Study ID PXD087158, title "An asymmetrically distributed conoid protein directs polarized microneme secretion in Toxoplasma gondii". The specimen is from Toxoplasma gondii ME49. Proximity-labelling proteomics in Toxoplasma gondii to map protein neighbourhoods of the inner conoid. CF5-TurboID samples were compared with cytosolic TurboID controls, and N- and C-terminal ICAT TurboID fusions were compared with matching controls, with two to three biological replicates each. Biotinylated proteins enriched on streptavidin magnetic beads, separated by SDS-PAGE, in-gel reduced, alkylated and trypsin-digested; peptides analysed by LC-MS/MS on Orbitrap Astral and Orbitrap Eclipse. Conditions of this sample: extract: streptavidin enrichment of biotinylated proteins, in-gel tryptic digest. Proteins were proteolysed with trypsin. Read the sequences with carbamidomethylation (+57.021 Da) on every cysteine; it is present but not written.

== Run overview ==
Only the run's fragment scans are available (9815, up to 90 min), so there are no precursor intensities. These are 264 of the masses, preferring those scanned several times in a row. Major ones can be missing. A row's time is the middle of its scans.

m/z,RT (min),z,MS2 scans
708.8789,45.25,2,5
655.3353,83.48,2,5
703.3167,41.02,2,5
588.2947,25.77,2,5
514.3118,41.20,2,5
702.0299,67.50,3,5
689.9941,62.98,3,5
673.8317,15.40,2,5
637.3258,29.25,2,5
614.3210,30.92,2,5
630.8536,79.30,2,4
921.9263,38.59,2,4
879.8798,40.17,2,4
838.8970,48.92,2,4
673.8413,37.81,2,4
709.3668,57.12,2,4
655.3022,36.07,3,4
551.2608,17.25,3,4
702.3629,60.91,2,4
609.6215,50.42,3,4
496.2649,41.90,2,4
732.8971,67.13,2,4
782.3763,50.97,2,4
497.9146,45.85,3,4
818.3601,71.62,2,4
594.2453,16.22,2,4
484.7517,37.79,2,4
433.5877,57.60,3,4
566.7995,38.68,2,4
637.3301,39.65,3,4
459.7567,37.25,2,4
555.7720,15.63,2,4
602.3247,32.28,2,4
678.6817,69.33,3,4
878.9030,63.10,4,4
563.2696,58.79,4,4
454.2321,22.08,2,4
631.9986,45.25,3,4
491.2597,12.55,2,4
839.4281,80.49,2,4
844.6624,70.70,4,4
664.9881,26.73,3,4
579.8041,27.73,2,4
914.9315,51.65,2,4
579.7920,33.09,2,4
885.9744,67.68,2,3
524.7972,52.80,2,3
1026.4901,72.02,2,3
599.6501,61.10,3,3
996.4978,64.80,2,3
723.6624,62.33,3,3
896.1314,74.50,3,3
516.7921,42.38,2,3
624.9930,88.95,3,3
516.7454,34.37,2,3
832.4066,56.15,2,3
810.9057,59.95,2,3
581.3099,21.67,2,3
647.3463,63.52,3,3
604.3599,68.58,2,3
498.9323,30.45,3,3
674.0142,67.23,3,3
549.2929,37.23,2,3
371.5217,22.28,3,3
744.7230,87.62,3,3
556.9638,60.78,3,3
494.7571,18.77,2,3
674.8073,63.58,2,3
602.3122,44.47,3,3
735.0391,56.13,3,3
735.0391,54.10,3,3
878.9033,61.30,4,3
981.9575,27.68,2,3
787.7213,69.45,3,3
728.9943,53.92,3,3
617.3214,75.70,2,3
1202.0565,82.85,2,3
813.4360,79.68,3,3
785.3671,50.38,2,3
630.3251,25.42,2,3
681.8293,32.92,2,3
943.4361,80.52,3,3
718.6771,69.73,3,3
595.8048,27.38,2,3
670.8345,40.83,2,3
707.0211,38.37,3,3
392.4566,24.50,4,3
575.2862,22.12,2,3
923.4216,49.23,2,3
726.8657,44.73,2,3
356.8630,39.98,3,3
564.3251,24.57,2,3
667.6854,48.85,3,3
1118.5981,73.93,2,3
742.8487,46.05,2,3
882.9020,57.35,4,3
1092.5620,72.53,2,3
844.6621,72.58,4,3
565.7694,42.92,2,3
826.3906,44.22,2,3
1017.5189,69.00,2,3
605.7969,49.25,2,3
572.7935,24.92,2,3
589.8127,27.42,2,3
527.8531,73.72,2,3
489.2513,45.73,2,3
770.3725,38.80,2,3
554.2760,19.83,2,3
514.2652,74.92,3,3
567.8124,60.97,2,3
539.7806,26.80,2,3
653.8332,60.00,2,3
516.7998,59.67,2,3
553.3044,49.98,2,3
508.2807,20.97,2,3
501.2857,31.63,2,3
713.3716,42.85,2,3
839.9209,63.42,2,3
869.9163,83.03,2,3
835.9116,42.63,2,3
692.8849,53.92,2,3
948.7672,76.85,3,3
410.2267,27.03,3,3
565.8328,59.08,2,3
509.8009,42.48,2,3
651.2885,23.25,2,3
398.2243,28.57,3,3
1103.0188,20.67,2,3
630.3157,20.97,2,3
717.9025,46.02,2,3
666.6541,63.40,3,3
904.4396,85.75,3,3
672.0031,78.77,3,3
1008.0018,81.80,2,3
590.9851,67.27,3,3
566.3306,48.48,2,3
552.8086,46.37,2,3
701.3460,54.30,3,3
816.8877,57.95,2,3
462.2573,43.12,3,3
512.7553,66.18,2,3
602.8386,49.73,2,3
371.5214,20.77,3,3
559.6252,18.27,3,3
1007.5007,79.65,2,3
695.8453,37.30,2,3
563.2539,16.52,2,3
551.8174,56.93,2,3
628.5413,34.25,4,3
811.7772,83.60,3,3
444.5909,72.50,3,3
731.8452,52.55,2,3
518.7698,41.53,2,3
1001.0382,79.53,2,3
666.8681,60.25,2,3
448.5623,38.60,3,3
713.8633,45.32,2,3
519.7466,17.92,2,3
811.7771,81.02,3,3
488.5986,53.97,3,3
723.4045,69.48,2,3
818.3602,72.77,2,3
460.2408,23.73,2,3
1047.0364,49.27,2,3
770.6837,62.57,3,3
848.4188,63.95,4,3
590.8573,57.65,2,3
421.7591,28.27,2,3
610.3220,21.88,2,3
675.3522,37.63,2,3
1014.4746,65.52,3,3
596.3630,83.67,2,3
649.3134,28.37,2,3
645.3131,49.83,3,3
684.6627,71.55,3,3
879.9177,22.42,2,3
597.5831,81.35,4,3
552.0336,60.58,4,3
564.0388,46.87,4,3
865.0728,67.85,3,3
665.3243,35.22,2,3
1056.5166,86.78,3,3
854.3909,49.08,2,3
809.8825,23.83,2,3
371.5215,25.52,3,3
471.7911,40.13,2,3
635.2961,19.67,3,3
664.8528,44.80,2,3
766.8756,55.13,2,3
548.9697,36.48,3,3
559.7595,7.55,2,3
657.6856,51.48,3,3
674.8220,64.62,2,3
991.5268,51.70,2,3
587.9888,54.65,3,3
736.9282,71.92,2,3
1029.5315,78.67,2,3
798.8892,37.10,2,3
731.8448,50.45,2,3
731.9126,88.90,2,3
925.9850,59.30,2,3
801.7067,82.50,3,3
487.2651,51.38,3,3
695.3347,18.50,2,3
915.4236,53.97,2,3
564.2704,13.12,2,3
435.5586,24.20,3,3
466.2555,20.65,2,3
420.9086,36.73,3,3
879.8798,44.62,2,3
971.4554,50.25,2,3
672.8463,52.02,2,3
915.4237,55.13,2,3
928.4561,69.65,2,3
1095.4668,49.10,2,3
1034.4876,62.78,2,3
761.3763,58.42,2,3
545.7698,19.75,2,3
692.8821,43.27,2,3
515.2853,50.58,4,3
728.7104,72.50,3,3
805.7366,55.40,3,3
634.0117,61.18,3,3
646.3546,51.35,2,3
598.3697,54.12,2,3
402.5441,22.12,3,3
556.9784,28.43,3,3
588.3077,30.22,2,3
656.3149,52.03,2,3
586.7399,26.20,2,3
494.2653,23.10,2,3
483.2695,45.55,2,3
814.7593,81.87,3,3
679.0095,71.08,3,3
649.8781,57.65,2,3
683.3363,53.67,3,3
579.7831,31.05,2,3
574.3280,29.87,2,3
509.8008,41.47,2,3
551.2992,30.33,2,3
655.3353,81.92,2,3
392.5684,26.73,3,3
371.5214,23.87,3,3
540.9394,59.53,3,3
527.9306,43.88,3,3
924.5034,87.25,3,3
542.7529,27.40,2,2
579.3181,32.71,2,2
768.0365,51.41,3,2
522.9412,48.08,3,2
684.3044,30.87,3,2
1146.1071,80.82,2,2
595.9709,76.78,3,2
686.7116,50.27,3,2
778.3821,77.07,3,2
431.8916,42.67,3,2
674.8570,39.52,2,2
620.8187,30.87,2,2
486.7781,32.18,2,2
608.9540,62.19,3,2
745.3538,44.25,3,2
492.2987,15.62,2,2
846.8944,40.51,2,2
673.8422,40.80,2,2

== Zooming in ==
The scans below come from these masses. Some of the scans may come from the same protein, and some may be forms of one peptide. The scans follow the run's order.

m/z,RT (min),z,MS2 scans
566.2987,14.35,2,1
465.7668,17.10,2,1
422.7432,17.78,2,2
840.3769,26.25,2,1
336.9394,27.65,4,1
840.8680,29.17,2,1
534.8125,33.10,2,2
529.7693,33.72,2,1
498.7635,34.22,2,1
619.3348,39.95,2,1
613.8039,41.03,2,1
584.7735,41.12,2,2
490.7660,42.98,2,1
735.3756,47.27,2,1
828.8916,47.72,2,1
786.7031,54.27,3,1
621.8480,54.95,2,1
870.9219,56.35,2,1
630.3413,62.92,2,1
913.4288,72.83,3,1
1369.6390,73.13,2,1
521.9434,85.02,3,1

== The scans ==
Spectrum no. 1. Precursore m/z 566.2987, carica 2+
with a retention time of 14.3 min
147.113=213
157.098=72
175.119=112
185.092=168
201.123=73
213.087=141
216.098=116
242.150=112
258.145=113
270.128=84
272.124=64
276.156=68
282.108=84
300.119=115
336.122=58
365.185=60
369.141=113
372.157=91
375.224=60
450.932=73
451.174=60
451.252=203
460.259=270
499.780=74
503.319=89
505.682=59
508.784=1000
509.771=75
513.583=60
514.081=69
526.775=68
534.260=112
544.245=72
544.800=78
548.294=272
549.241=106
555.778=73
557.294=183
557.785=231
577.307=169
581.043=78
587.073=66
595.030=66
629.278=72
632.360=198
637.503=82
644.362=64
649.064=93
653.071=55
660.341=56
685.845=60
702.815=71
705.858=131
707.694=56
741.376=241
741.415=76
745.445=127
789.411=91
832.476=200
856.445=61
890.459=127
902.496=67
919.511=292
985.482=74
Best match: DPSSIEKVEK (99%)
Protein: Zinc knuckle domain-containing protein (TGME49_321560, S8FEM9)
Identified fragments: 147.113 y1, 185.092 a2, 201.123 int. SI, 213.087 b2, 258.145 y2-H2O, 272.124 a3, 276.156 y2, 282.108 b3-H2O, 300.119 b3, 369.141 b4-H2O, 375.224 y3, 451.252 y8-H2O 2+, 460.259 y8 2+, 499.780 y9-H2O 2+, 503.319 y4, 508.784 y9 2+, 557.294 precursor-H2O 2+, 557.785 precursor-NH3 2+, 629.278 b6, 632.360 y5, 745.445 y6, 832.476 y7, 856.445 b8, 919.511 y8, 985.482 b9

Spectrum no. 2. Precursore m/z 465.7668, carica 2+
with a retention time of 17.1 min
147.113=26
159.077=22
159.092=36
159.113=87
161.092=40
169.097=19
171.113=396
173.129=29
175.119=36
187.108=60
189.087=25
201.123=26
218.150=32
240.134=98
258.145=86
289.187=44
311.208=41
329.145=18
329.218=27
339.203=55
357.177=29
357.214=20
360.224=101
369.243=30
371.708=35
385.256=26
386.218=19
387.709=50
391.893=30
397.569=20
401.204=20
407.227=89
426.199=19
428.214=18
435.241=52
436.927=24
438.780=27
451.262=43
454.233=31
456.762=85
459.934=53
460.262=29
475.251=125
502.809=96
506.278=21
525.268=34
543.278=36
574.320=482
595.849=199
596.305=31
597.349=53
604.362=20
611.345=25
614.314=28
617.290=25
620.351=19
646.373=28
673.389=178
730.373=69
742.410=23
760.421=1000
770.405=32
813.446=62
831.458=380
Best match: VASVVDAAAK (99%)
Protein: Succinate--CoA ligase [ADP-forming] subunit beta, mitochondrial (TGME49_309752, A0A125YHZ4)
Identified fragments: 147.113 y1, 159.077 int. AS, 159.113 int. SV-CO, 169.097 int. SV-H2O, 171.113 b2, 187.108 int. SV, 201.123 y2-NH3, 218.150 y2, 240.134 b3-H2O, 258.145 b3, 289.187 y3, 329.145 int. DAAA, 329.218 a4, 339.203 b4-H2O, 357.177 int. VDAA, 357.214 b4, 360.224 y4, 371.708 y8-H2O 2+, 401.204 int. SVVD, 407.227 y9-H2O 2+, 456.762 precursor-H2O 2+, 475.251 y5, 574.320 y6, 673.389 y7, 742.410 y8-H2O, 760.421 y8, 813.446 y9-H2O, 831.458 y9

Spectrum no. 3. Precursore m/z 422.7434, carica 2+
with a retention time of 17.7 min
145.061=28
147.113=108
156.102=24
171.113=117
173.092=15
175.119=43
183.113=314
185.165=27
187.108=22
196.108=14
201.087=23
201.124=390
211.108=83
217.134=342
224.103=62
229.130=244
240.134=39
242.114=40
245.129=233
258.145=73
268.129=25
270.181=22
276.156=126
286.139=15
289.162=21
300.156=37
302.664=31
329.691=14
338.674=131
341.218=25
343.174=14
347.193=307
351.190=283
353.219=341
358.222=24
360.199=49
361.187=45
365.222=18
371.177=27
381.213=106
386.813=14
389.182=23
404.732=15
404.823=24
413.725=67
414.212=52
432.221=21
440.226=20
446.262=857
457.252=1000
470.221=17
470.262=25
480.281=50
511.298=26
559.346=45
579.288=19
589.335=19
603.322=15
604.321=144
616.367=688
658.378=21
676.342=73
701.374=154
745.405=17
Best match: EVGIVAEK (99%)
Protein: Succinate--CoA ligase [ADP-forming] subunit beta, mitochondrial (TGME49_309752, A0A125YHZ4)
Identified fragments: 147.113 y1, 201.124 a2, 211.108 b2-H2O, 258.145 a3, 268.129 b3-H2O, 270.181 int. VGI, 276.156 y2, 286.139 b3, 300.156 int. VAE, 341.218 int. GIVA, 347.193 y3, 358.222 y7 2+, 381.213 b4-H2O, 446.262 y4, 480.281 b5-H2O, 559.346 y5, 616.367 y6

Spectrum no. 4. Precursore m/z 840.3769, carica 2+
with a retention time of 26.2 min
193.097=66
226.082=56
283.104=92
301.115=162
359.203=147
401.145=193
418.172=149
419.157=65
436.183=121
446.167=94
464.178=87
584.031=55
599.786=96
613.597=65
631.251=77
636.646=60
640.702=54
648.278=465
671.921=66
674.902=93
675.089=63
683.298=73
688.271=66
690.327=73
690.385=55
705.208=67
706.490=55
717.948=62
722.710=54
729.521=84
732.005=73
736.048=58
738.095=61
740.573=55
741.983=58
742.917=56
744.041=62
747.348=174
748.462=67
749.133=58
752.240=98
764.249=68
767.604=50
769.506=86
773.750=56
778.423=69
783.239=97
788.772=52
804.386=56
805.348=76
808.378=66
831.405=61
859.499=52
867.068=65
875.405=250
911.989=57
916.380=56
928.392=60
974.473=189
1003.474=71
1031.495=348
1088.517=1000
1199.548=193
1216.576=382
Best match: ENGYQGGVQVCESPR (99%)
Protein: Succinate--CoA ligase [ADP-forming] subunit beta, mitochondrial (TGME49_309752, A0A125YHZ4)
Identified fragments: 226.082 b2-H2O, 283.104 b3-H2O, 301.115 b3, 359.203 y3, 436.183 a4, 446.167 b4-H2O, 464.178 b4, 599.786 y11-H2O 2+, 631.251 b6-H2O, 648.278 y5, 688.271 b7-H2O, 690.327 y12 2+, 747.348 y6, 805.348 b8, 875.405 y7, 916.380 b9-NH3, 974.473 y8, 1031.495 y9, 1088.517 y10, 1199.548 y11-NH3, 1216.576 y11

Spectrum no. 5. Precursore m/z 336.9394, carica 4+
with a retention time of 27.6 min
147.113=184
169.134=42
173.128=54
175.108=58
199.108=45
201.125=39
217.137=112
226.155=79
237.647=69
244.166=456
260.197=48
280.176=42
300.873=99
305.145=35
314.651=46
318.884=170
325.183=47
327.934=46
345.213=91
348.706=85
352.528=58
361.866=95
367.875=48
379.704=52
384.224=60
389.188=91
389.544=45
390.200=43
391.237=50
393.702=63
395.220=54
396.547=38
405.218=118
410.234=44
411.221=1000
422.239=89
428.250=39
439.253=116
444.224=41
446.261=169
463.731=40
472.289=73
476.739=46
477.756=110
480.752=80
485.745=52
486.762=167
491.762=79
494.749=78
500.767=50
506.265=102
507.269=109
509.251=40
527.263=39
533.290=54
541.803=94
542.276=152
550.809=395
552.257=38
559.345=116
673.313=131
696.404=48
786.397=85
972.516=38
Best match: IMKEFHITTPK (99%)
Protein: Succinate--CoA ligase [ADP-forming] subunit beta, mitochondrial (TGME49_309752, A0A125YHZ4)
Identified fragments: 147.113 y1, 199.108 int. TP, 217.137 a2, 226.155 y2-H2O, 244.166 y2, 280.176 y5 2+, 345.213 y3, 348.706 y6 2+, 389.188 int. MKE, 393.702 b6 2+, 411.221 y10 3+, 422.239 y7 2+, 428.250 y4-H2O, 446.261 y4, 477.756 y8-H2O 2+, 486.762 y8 2+, 491.762 b8-H2O 2+, 500.767 b8 2+, 527.263 int. EFHI, 541.803 y9-H2O 2+, 542.276 int. KEFH, 550.809 y9 2+, 559.345 y5, 696.404 y6, 786.397 b6, 972.516 y8

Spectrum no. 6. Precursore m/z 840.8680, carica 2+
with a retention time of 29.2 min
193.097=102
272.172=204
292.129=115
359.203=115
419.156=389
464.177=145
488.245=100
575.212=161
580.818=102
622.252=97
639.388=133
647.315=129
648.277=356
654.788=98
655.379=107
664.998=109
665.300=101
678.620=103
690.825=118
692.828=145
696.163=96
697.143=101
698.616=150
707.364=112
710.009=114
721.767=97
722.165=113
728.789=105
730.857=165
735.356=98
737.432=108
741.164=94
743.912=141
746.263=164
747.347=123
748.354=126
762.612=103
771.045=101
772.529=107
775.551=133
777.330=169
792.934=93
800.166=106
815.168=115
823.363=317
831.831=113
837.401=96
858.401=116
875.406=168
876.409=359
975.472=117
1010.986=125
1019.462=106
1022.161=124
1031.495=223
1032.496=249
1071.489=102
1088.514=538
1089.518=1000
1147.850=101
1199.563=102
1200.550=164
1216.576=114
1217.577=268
Against scan 4, this peptide measures about 0.98 Da heavier. Shared peaks include scan 4's y3, y5, y6, y7, y9, y10 and y11.
Best match: EN[Deamidated]GYQGGVQVCESPR (90%); or ENGYQ[Deamidated]GGVQVCESPR (10%)
Protein: Succinate--CoA ligase [ADP-forming] subunit beta, mitochondrial (TGME49_309752, A0A125YHZ4)
Identified fragments, taking the likeliest candidate: 272.172 y2, 359.203 y3, 464.177 int. N[Deamidated]GYQ, 488.245 y4, 575.212 b5-H2O, 648.277 y5, 747.347 y6, 875.406 y7, 1031.495 y9, 1032.496 y9 M+1, 1071.489 y10-NH3, 1088.514 y10, 1216.576 y11

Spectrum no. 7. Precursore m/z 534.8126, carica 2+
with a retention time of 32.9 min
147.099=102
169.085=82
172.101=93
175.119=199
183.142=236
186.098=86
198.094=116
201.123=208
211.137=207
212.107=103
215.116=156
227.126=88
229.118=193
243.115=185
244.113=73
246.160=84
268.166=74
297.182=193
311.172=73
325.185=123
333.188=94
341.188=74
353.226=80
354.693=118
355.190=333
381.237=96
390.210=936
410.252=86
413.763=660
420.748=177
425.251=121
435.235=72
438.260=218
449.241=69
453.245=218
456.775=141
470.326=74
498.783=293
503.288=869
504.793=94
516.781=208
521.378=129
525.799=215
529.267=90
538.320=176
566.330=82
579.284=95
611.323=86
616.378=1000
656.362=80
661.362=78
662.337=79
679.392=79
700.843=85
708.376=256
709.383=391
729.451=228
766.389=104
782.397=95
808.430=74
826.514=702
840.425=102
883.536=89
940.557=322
Best match: GAGGPILIGSAR (99%)
Protein: Succinate--CoA ligase [ADP-forming] subunit beta, mitochondrial (TGME49_309752, A0A125YHZ4)
Identified fragments: 175.119 y1, 268.166 int. GPI, 325.185 int. GGPI, 333.188 y3, 390.210 y4, 413.763 y8 2+, 425.251 a6, 435.235 b6-H2O, 453.245 b6, 503.288 y5, 566.330 b7, 616.378 y6, 826.514 y8, 883.536 y9, 940.557 y10

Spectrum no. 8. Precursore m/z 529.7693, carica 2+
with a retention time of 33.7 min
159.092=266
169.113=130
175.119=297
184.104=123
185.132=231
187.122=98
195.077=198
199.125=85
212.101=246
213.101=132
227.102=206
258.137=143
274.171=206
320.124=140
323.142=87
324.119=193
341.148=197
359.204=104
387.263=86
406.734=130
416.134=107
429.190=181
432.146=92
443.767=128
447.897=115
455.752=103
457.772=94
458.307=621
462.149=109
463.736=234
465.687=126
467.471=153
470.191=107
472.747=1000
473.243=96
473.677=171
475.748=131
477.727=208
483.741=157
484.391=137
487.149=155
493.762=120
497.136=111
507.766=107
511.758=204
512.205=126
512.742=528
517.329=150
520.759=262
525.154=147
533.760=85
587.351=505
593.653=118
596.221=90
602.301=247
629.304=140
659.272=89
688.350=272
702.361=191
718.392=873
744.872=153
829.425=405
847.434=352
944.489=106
Best match: NPEMEALVR (99%)
Protein: Zinc knuckle domain-containing protein (TGME49_321560, S8FEM9)
Identified fragments: 175.119 y1, 195.077 b2-NH3, 212.101 b2, 227.102 int. PE, 324.119 b3-NH3, 341.148 b3, 458.307 y4, 472.747 y8 2+, 520.759 precursor-H2O 2+, 587.351 y5, 718.392 y6, 829.425 y7-H2O, 847.434 y7, 944.489 y8

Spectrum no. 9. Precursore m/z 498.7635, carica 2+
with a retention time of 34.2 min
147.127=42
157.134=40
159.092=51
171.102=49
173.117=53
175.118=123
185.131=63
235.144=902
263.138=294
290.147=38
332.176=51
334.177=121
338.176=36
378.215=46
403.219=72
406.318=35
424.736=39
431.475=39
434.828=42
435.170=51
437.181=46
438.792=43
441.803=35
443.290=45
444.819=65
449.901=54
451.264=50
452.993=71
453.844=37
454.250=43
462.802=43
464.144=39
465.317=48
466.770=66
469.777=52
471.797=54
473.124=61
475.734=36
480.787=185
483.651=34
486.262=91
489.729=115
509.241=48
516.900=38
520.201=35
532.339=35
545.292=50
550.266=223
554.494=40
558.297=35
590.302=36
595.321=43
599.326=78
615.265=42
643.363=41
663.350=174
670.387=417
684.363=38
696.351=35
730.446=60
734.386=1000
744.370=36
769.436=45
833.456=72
Best match: YVAILM[Oxidation]DR (99%)
Protein: Succinate--CoA ligase [ADP-forming] subunit beta, mitochondrial (TGME49_309752, A0A125YHZ4)
Identified fragments: 175.118 y1, 235.144 a2, 263.138 b2, 290.147 y2, 332.176 y5 2+, 334.177 b3, 437.181 y3, 550.266 y4, 663.350 y5, 670.387 y6-CH4SO, 734.386 y6, 833.456 y7

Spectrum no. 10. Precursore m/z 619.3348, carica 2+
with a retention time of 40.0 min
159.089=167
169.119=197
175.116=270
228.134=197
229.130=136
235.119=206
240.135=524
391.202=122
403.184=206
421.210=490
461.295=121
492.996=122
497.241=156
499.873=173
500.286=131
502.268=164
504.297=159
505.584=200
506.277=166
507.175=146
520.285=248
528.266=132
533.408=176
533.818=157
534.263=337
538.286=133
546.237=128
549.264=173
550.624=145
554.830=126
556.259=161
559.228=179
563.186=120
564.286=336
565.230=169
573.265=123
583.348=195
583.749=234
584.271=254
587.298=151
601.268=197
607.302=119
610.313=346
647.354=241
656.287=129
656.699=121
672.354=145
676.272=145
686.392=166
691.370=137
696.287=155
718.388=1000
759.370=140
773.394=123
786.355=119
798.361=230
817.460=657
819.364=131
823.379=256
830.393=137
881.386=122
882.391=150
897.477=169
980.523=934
Best match: EKYVAILMDR (99%)
Protein: Succinate--CoA ligase [ADP-forming] subunit beta, mitochondrial (TGME49_309752, A0A125YHZ4)
Identified fragments: 175.116 y1, 240.135 b2-H2O, 421.210 b3, 502.268 b4-H2O, 520.285 b4, 534.263 y4, 647.354 y5, 686.392 b6-H2O, 718.388 y6, 817.460 y7, 980.523 y8

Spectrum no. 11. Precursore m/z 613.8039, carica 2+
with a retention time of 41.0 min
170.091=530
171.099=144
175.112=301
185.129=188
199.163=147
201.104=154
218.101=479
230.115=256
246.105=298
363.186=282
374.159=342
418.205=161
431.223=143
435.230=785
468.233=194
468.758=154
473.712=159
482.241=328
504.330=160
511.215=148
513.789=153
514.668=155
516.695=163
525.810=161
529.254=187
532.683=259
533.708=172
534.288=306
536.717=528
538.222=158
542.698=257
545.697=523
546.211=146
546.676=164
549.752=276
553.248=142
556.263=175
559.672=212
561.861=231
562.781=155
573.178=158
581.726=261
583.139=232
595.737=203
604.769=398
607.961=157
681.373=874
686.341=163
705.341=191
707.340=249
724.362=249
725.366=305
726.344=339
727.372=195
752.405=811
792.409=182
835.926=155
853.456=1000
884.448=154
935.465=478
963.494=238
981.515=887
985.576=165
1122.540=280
Best match: NMQTAFVPYR (99%)
Protein: Zinc knuckle domain-containing protein (TGME49_321560, S8FEM9)
Identified fragments: 418.205 y3-NH3, 435.230 y3, 681.373 y5, 752.405 y6, 853.456 y7, 963.494 y8-H2O, 981.515 y8

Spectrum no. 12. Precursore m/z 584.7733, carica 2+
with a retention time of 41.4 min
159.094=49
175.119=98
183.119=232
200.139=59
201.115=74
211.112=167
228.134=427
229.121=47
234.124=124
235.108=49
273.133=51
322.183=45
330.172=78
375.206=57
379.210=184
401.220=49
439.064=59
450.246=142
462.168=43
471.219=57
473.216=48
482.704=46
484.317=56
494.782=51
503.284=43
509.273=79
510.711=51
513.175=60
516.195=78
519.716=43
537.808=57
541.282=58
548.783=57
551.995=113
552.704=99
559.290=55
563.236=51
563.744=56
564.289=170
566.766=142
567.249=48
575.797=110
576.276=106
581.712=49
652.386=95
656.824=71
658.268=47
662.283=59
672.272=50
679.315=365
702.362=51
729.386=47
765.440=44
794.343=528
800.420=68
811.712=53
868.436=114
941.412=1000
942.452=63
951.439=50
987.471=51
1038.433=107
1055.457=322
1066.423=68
Best match: LNFDDNAGFR (99%)
Protein: Succinate--CoA ligase [ADP-forming] subunit beta, mitochondrial (TGME49_309752, A0A125YHZ4)
Identified fragments: 175.119 y1, 200.139 a2, 228.134 b2, 375.206 b3, 379.210 y3, 450.246 y4, 519.716 y9-NH3 2+, 564.289 y5, 662.283 y6-NH3, 679.315 y6, 794.343 y7, 941.412 y8, 1038.433 y9-NH3, 1055.457 y9

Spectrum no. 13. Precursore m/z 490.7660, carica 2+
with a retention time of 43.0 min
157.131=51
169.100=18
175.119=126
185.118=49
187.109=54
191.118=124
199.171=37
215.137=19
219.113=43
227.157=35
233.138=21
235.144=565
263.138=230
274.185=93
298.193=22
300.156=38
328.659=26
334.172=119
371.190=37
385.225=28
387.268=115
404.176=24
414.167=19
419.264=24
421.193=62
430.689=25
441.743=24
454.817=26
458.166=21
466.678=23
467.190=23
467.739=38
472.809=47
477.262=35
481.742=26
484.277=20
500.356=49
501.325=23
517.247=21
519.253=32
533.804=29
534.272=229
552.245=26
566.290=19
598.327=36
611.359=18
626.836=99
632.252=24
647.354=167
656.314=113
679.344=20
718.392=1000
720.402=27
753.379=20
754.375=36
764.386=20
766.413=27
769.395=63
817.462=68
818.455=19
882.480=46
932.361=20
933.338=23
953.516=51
Compared with scan 9, the neutral mass is about 16.00 Da lighter. Recurring here: that scan's b2, b3 and y1. Moved by the same mass: that scan's y3 to 421.193, y4 to 534.272, y5 to 647.354, y6 to 718.392, y7 to 817.462.
Best match: YVAILMDR (99%)
Protein: Succinate--CoA ligase [ADP-forming] subunit beta, mitochondrial (TGME49_309752, A0A125YHZ4)
Identified fragments: 175.119 y1, 235.144 a2, 263.138 b2, 334.172 b3, 421.193 y3, 517.247 y4-NH3, 534.272 y4, 647.354 y5, 718.392 y6, 817.462 y7

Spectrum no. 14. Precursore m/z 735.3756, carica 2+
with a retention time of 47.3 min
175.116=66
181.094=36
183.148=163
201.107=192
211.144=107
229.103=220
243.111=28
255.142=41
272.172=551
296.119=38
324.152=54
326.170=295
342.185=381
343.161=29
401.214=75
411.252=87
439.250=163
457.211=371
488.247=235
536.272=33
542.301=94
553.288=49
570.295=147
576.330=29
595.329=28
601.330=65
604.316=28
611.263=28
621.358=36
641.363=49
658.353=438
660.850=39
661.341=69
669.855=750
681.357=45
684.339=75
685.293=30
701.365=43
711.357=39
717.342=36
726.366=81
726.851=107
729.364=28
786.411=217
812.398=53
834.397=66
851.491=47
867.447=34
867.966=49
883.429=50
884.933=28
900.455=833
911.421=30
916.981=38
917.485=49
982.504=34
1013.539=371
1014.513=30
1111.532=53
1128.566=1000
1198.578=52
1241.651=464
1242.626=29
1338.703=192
Best match: MPIDINQGISEPR (99%)
Protein: Succinate--CoA ligase [ADP-forming] subunit beta, mitochondrial (TGME49_309752, A0A125YHZ4)
Identified fragments: 183.148 int. PI-CO, 201.107 a2, 211.144 int. PI, 229.103 b2, 243.111 int. NQ, 255.142 y2-NH3, 272.172 y2, 326.170 int. PID, 342.185 b3, 343.161 int. DIN, 401.214 y3, 457.211 b4, 488.247 y4, 542.301 a5, 570.295 b5, 601.330 y5, 658.353 y6, 660.850 y12-H2O 2+, 661.341 y12-NH3 2+, 669.855 y12 2+, 681.357 int. PIDINQ, 684.339 b6, 726.366 precursor-H2O 2+, 786.411 y7, 812.398 b7, 883.429 y8-NH3, 900.455 y8, 982.504 b9, 1013.539 y9, 1111.532 y10-NH3, 1128.566 y10, 1198.578 b11, 1241.651 y11, 1338.703 y12

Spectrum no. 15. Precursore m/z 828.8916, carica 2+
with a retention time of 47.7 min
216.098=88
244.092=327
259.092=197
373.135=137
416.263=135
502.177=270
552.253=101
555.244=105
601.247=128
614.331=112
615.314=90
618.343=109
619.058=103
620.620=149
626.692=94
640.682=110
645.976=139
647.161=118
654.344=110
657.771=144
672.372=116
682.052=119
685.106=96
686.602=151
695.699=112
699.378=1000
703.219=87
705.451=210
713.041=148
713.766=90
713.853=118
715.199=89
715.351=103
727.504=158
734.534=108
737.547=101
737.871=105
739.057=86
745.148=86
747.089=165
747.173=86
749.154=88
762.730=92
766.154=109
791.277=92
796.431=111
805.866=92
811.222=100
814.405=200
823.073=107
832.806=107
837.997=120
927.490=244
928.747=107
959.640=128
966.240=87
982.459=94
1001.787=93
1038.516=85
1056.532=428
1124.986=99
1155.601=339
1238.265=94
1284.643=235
Best match: NEEEVELDPADLQR (99%)
Protein: Diphthamide biosynthesis protein 2 (TGME49_219460, S8EUG3)
Identified fragments: 216.098 a2, 244.092 b2, 373.135 b3, 416.263 y3, 502.177 b4, 601.247 b5, 699.378 y6, 814.405 y7, 927.490 y8, 1038.516 y9-H2O, 1056.532 y9, 1155.601 y10, 1284.643 y11

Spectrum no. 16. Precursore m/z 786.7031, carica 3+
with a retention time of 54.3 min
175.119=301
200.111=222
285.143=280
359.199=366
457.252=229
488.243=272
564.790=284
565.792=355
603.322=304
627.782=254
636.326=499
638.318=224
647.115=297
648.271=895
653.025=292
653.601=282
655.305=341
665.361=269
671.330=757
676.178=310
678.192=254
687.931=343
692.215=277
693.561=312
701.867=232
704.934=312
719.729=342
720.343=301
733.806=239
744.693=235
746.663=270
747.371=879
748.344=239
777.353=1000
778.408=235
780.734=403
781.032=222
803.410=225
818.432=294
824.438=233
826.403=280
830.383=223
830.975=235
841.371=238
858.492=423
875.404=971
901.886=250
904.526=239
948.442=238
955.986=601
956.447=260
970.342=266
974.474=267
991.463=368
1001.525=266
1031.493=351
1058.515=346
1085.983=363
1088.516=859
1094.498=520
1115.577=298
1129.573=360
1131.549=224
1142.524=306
Compared with scan 6, the neutral mass is about 677.37 Da heavier. Shared peaks include scan 6's y4, y5, y7, y9 and y10.
Best match: GLGFFREN[Deamidated]GYQGGVQVCESPR (90%)
Protein: Succinate--CoA ligase [ADP-forming] subunit beta, mitochondrial (TGME49_309752, A0A125YHZ4)
Identified fragments: 175.119 y1, 488.243 y4, 648.271 y5, 655.305 b12-H2O 2+, 781.032 precursor-NH3 3+, 875.404 y7, 974.474 y8, 1031.493 y9, 1085.983 y19-NH3 2+, 1088.516 y10, 1094.498 y19 2+, 1142.524 b10

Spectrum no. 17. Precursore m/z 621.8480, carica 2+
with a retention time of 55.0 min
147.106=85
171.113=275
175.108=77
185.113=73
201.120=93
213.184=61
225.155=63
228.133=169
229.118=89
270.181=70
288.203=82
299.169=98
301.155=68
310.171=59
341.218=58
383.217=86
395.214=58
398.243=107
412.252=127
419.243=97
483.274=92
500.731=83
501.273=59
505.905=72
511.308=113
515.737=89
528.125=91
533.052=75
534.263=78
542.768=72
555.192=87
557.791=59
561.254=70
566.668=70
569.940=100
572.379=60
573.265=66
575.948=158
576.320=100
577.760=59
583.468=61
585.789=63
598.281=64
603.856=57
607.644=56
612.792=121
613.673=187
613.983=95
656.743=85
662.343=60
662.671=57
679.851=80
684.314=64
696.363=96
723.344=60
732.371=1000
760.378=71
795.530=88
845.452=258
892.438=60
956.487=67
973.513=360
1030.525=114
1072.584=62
Best match: VAVQLPSEMLR (99%)
Protein: Diphthamide biosynthesis protein 2 (TGME49_219460, S8EUG3)
Identified fragments: 171.113 b2, 270.181 b3, 288.203 y2, 299.169 int. AVQ, 341.218 int. VQL, 398.243 b4, 412.252 int. AVQL, 419.243 y3, 732.371 y6, 845.452 y7, 956.487 y8-NH3, 973.513 y8, 1072.584 y9

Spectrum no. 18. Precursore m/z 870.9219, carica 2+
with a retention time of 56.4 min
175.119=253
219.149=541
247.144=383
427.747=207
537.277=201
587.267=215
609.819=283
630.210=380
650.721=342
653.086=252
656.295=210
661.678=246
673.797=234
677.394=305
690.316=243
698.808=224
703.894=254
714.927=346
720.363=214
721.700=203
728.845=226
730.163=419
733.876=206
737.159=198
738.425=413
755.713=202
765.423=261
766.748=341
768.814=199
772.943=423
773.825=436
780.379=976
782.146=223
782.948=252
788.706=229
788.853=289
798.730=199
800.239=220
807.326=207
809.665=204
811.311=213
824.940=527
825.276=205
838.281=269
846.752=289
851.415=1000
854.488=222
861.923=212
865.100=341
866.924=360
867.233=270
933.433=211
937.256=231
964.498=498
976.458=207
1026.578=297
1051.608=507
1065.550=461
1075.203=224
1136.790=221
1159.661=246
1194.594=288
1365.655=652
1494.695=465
Best match: VFEGNETLAGWQAYR (99%)
Protein: Diphthamide biosynthesis protein 2 (TGME49_219460, S8EUG3)
Identified fragments: 175.119 y1, 219.149 a2, 247.144 b2, 537.277 y4, 780.379 y6, 851.415 y7, 861.923 precursor-H2O 2+, 964.498 y8, 1065.550 y9, 1194.594 y10, 1365.655 y12, 1494.695 y13

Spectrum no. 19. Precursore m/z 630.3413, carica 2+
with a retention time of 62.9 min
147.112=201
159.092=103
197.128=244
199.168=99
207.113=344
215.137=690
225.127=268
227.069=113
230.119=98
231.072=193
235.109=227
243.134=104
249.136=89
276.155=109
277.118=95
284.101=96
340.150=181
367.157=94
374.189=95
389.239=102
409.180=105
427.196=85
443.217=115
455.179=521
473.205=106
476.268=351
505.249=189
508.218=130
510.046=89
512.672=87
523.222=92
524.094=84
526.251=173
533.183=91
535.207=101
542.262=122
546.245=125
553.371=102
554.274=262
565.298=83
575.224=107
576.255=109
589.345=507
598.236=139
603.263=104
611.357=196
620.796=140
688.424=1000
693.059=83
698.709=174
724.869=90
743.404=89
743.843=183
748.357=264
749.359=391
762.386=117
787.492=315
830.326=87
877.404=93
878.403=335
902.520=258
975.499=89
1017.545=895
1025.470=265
Best match: ELDDVVLSLEK (99%)
Protein: Zinc knuckle domain-containing protein (TGME49_321560, S8FEM9)
Identified fragments: 147.112 y1, 215.137 a2, 243.134 b2, 276.155 y2, 340.150 b3-H2O, 389.239 y3, 455.179 b4-H2O, 476.268 y4, 688.424 y6, 787.492 y7, 902.520 y8, 1017.545 y9

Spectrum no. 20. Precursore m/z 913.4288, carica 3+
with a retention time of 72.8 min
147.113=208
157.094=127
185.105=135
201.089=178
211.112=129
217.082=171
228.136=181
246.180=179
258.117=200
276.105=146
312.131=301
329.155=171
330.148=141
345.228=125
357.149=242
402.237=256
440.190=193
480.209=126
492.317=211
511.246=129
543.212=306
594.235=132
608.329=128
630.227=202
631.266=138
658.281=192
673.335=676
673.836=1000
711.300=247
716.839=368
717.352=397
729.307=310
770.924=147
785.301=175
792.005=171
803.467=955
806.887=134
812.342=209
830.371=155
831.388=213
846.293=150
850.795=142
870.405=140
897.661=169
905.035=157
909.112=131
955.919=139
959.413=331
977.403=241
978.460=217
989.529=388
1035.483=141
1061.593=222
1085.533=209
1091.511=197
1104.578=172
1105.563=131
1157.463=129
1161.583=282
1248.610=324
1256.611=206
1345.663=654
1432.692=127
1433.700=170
Best match: EAEQEAATFLSESPSGDGEPVDFVVK (99%)
Protein: Succinate--CoA ligase [ADP-forming] subunit beta, mitochondrial (TGME49_309752, A0A125YHZ4)
Identified fragments: 147.113 y1, 201.089 b2, 217.082 int. SE, 246.180 y2, 402.237 y7 2+, 492.317 y4, 673.335 y13 2+, 673.836 y13 2+ M+1, 711.300 b7-H2O, 729.307 b7, 803.467 y7, 812.342 b8-H2O, 959.413 b9-H2O, 989.529 y9, 1161.583 y11, 1248.610 y12, 1345.663 y13, 1432.692 y14, 1433.700 y14 M+1

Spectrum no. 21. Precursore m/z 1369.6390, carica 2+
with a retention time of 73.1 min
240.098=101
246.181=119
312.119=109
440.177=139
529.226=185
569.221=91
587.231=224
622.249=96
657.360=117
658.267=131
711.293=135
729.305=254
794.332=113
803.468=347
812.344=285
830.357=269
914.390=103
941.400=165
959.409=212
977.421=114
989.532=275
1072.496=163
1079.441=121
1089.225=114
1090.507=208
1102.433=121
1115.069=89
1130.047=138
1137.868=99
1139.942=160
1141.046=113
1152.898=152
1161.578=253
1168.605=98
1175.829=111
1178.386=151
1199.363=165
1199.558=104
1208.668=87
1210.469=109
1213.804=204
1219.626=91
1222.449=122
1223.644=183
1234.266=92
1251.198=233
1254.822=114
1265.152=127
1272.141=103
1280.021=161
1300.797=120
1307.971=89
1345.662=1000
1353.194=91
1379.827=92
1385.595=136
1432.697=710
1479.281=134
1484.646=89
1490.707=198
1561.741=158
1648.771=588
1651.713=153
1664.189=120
The same neutral mass as scan 20, at another charge and at about the same time. Shared peaks include scan 20's b7, y2, y7, y9, y11, y13 and y14.
Best match: EAEQEAATFLSESPSGDGEPVDFVVK (99%)
Protein: Succinate--CoA ligase [ADP-forming] subunit beta, mitochondrial (TGME49_309752, A0A125YHZ4)
Identified fragments: 246.181 y2, 312.119 b3-H2O, 440.177 b4-H2O, 569.221 b5-H2O, 587.231 b5, 657.360 int. PVDFVV, 658.267 b6, 711.293 b7-H2O, 729.305 b7, 803.468 y7, 812.344 b8-H2O, 830.357 b8, 959.409 b9-H2O, 977.421 b9, 989.532 y9, 1072.496 b10-H2O, 1090.507 b10, 1141.046 y22 2+, 1161.578 y11, 1345.662 y13, 1432.697 y14, 1561.741 y15, 1648.771 y16

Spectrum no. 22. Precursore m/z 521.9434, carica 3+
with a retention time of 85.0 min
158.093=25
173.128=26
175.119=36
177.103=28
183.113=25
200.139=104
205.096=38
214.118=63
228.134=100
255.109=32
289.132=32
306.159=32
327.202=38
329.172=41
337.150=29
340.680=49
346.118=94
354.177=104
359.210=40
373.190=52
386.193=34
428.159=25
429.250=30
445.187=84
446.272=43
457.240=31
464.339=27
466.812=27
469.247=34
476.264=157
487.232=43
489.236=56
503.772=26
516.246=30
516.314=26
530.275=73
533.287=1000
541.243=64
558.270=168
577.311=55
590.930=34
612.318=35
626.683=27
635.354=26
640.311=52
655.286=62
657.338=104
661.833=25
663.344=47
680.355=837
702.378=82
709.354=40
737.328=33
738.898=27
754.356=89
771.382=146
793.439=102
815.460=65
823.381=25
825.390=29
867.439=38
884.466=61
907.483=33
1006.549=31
Best match: ANCVLVNIFGGIMR (99%)
Protein: Succinate--CoA ligase [ADP-forming] subunit beta, mitochondrial (TGME49_309752, A0A125YHZ4)
Identified fragments: 158.093 a2, 175.119 y1, 177.103 int. FG-CO, 200.139 int. NI-CO, 205.096 int. FG, 214.118 int. VN, 228.134 int. NI, 289.132 y2-NH3, 306.159 y2, 327.202 int. LVN, 340.680 y6 2+, 346.118 b3, 373.190 int. CVL, 428.159 b4-NH3, 445.187 b4, 476.264 y4, 487.232 int. NCVL, 530.275 a5, 533.287 y5, 541.243 b5-NH3, 558.270 b5, 640.311 b6-NH3, 657.338 b6, 680.355 y6, 754.356 b7-NH3, 771.382 b7, 793.439 y7, 867.439 b8-NH3, 884.466 b8, 907.483 y8, 1006.549 y9

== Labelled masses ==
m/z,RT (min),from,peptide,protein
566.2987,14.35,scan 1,DPSSIEKVEK,Zinc knuckle domain-containing protein (S8FEM9)
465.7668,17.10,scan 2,VASVVDAAAK,"Succinate--CoA ligase [ADP-forming] subunit beta, mitochondrial (A0A125YHZ4)"
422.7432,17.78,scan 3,EVGIVAEK,"Succinate--CoA ligase [ADP-forming] subunit beta, mitochondrial (A0A125YHZ4)"
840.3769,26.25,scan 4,ENGYQGGVQVCESPR,"Succinate--CoA ligase [ADP-forming] subunit beta, mitochondrial (A0A125YHZ4)"
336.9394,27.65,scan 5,IMKEFHITTPK,"Succinate--CoA ligase [ADP-forming] subunit beta, mitochondrial (A0A125YHZ4)"
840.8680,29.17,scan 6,EN[Deamidated]GYQGGVQVCESPR (site uncertain),"Succinate--CoA ligase [ADP-forming] subunit beta, mitochondrial (A0A125YHZ4)"
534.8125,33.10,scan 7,GAGGPILIGSAR,"Succinate--CoA ligase [ADP-forming] subunit beta, mitochondrial (A0A125YHZ4)"
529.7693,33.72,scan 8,NPEMEALVR,Zinc knuckle domain-containing protein (S8FEM9)
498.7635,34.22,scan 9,YVAILM[Oxidation]DR,"Succinate--CoA ligase [ADP-forming] subunit beta, mitochondrial (A0A125YHZ4)"
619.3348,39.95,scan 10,EKYVAILMDR,"Succinate--CoA ligase [ADP-forming] subunit beta, mitochondrial (A0A125YHZ4)"
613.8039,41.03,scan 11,NMQTAFVPYR,Zinc knuckle domain-containing protein (S8FEM9)
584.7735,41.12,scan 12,LNFDDNAGFR,"Succinate--CoA ligase [ADP-forming] subunit beta, mitochondrial (A0A125YHZ4)"
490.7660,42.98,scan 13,YVAILMDR,"Succinate--CoA ligase [ADP-forming] subunit beta, mitochondrial (A0A125YHZ4)"
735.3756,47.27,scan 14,MPIDINQGISEPR,"Succinate--CoA ligase [ADP-forming] subunit beta, mitochondrial (A0A125YHZ4)"
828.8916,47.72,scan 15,NEEEVELDPADLQR,Diphthamide biosynthesis protein 2 (S8EUG3)
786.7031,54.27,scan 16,GLGFFREN[Deamidated]GYQGGVQVCESPR,"Succinate--CoA ligase [ADP-forming] subunit beta, mitochondrial (A0A125YHZ4)"
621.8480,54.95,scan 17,VAVQLPSEMLR,Diphthamide biosynthesis protein 2 (S8EUG3)
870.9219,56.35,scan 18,VFEGNETLAGWQAYR,Diphthamide biosynthesis protein 2 (S8EUG3)
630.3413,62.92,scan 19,ELDDVVLSLEK,Zinc knuckle domain-containing protein (S8FEM9)
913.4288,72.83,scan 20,EAEQEAATFLSESPSGDGEPVDFVVK,"Succinate--CoA ligase [ADP-forming] subunit beta, mitochondrial (A0A125YHZ4)"
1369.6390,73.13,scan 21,EAEQEAATFLSESPSGDGEPVDFVVK,"Succinate--CoA ligase [ADP-forming] subunit beta, mitochondrial (A0A125YHZ4)"
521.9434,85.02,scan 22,ANCVLVNIFGGIMR,"Succinate--CoA ligase [ADP-forming] subunit beta, mitochondrial (A0A125YHZ4)"

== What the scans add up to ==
- Scans 1, 8, 11 and 19: 4 peptides of Zinc knuckle domain-containing protein (TGME49_321560, S8FEM9). These scans cover residues 197-205, 292-302, 392-401 and 535-544 of its 770 residues.
- Scans 2, 3, 4, 5, 6, 7, 9, 10, 12, 13, 14, 16, 20, 21 and 22: 12 peptides of Succinate--CoA ligase [ADP-forming] subunit beta, mitochondrial (TGME49_309752, A0A125YHZ4). These scans cover residues 82-92, 101-126, 135-163, 195-216, 235-247, 304-313, 399-412 and 479-488 of its 498 residues.
- Scans 15, 17 and 18: 3 peptides of Diphthamide biosynthesis protein 2 (TGME49_219460, S8EUG3). These scans cover residues 119-129, 625-638 and 861-875 of its 1283 residues.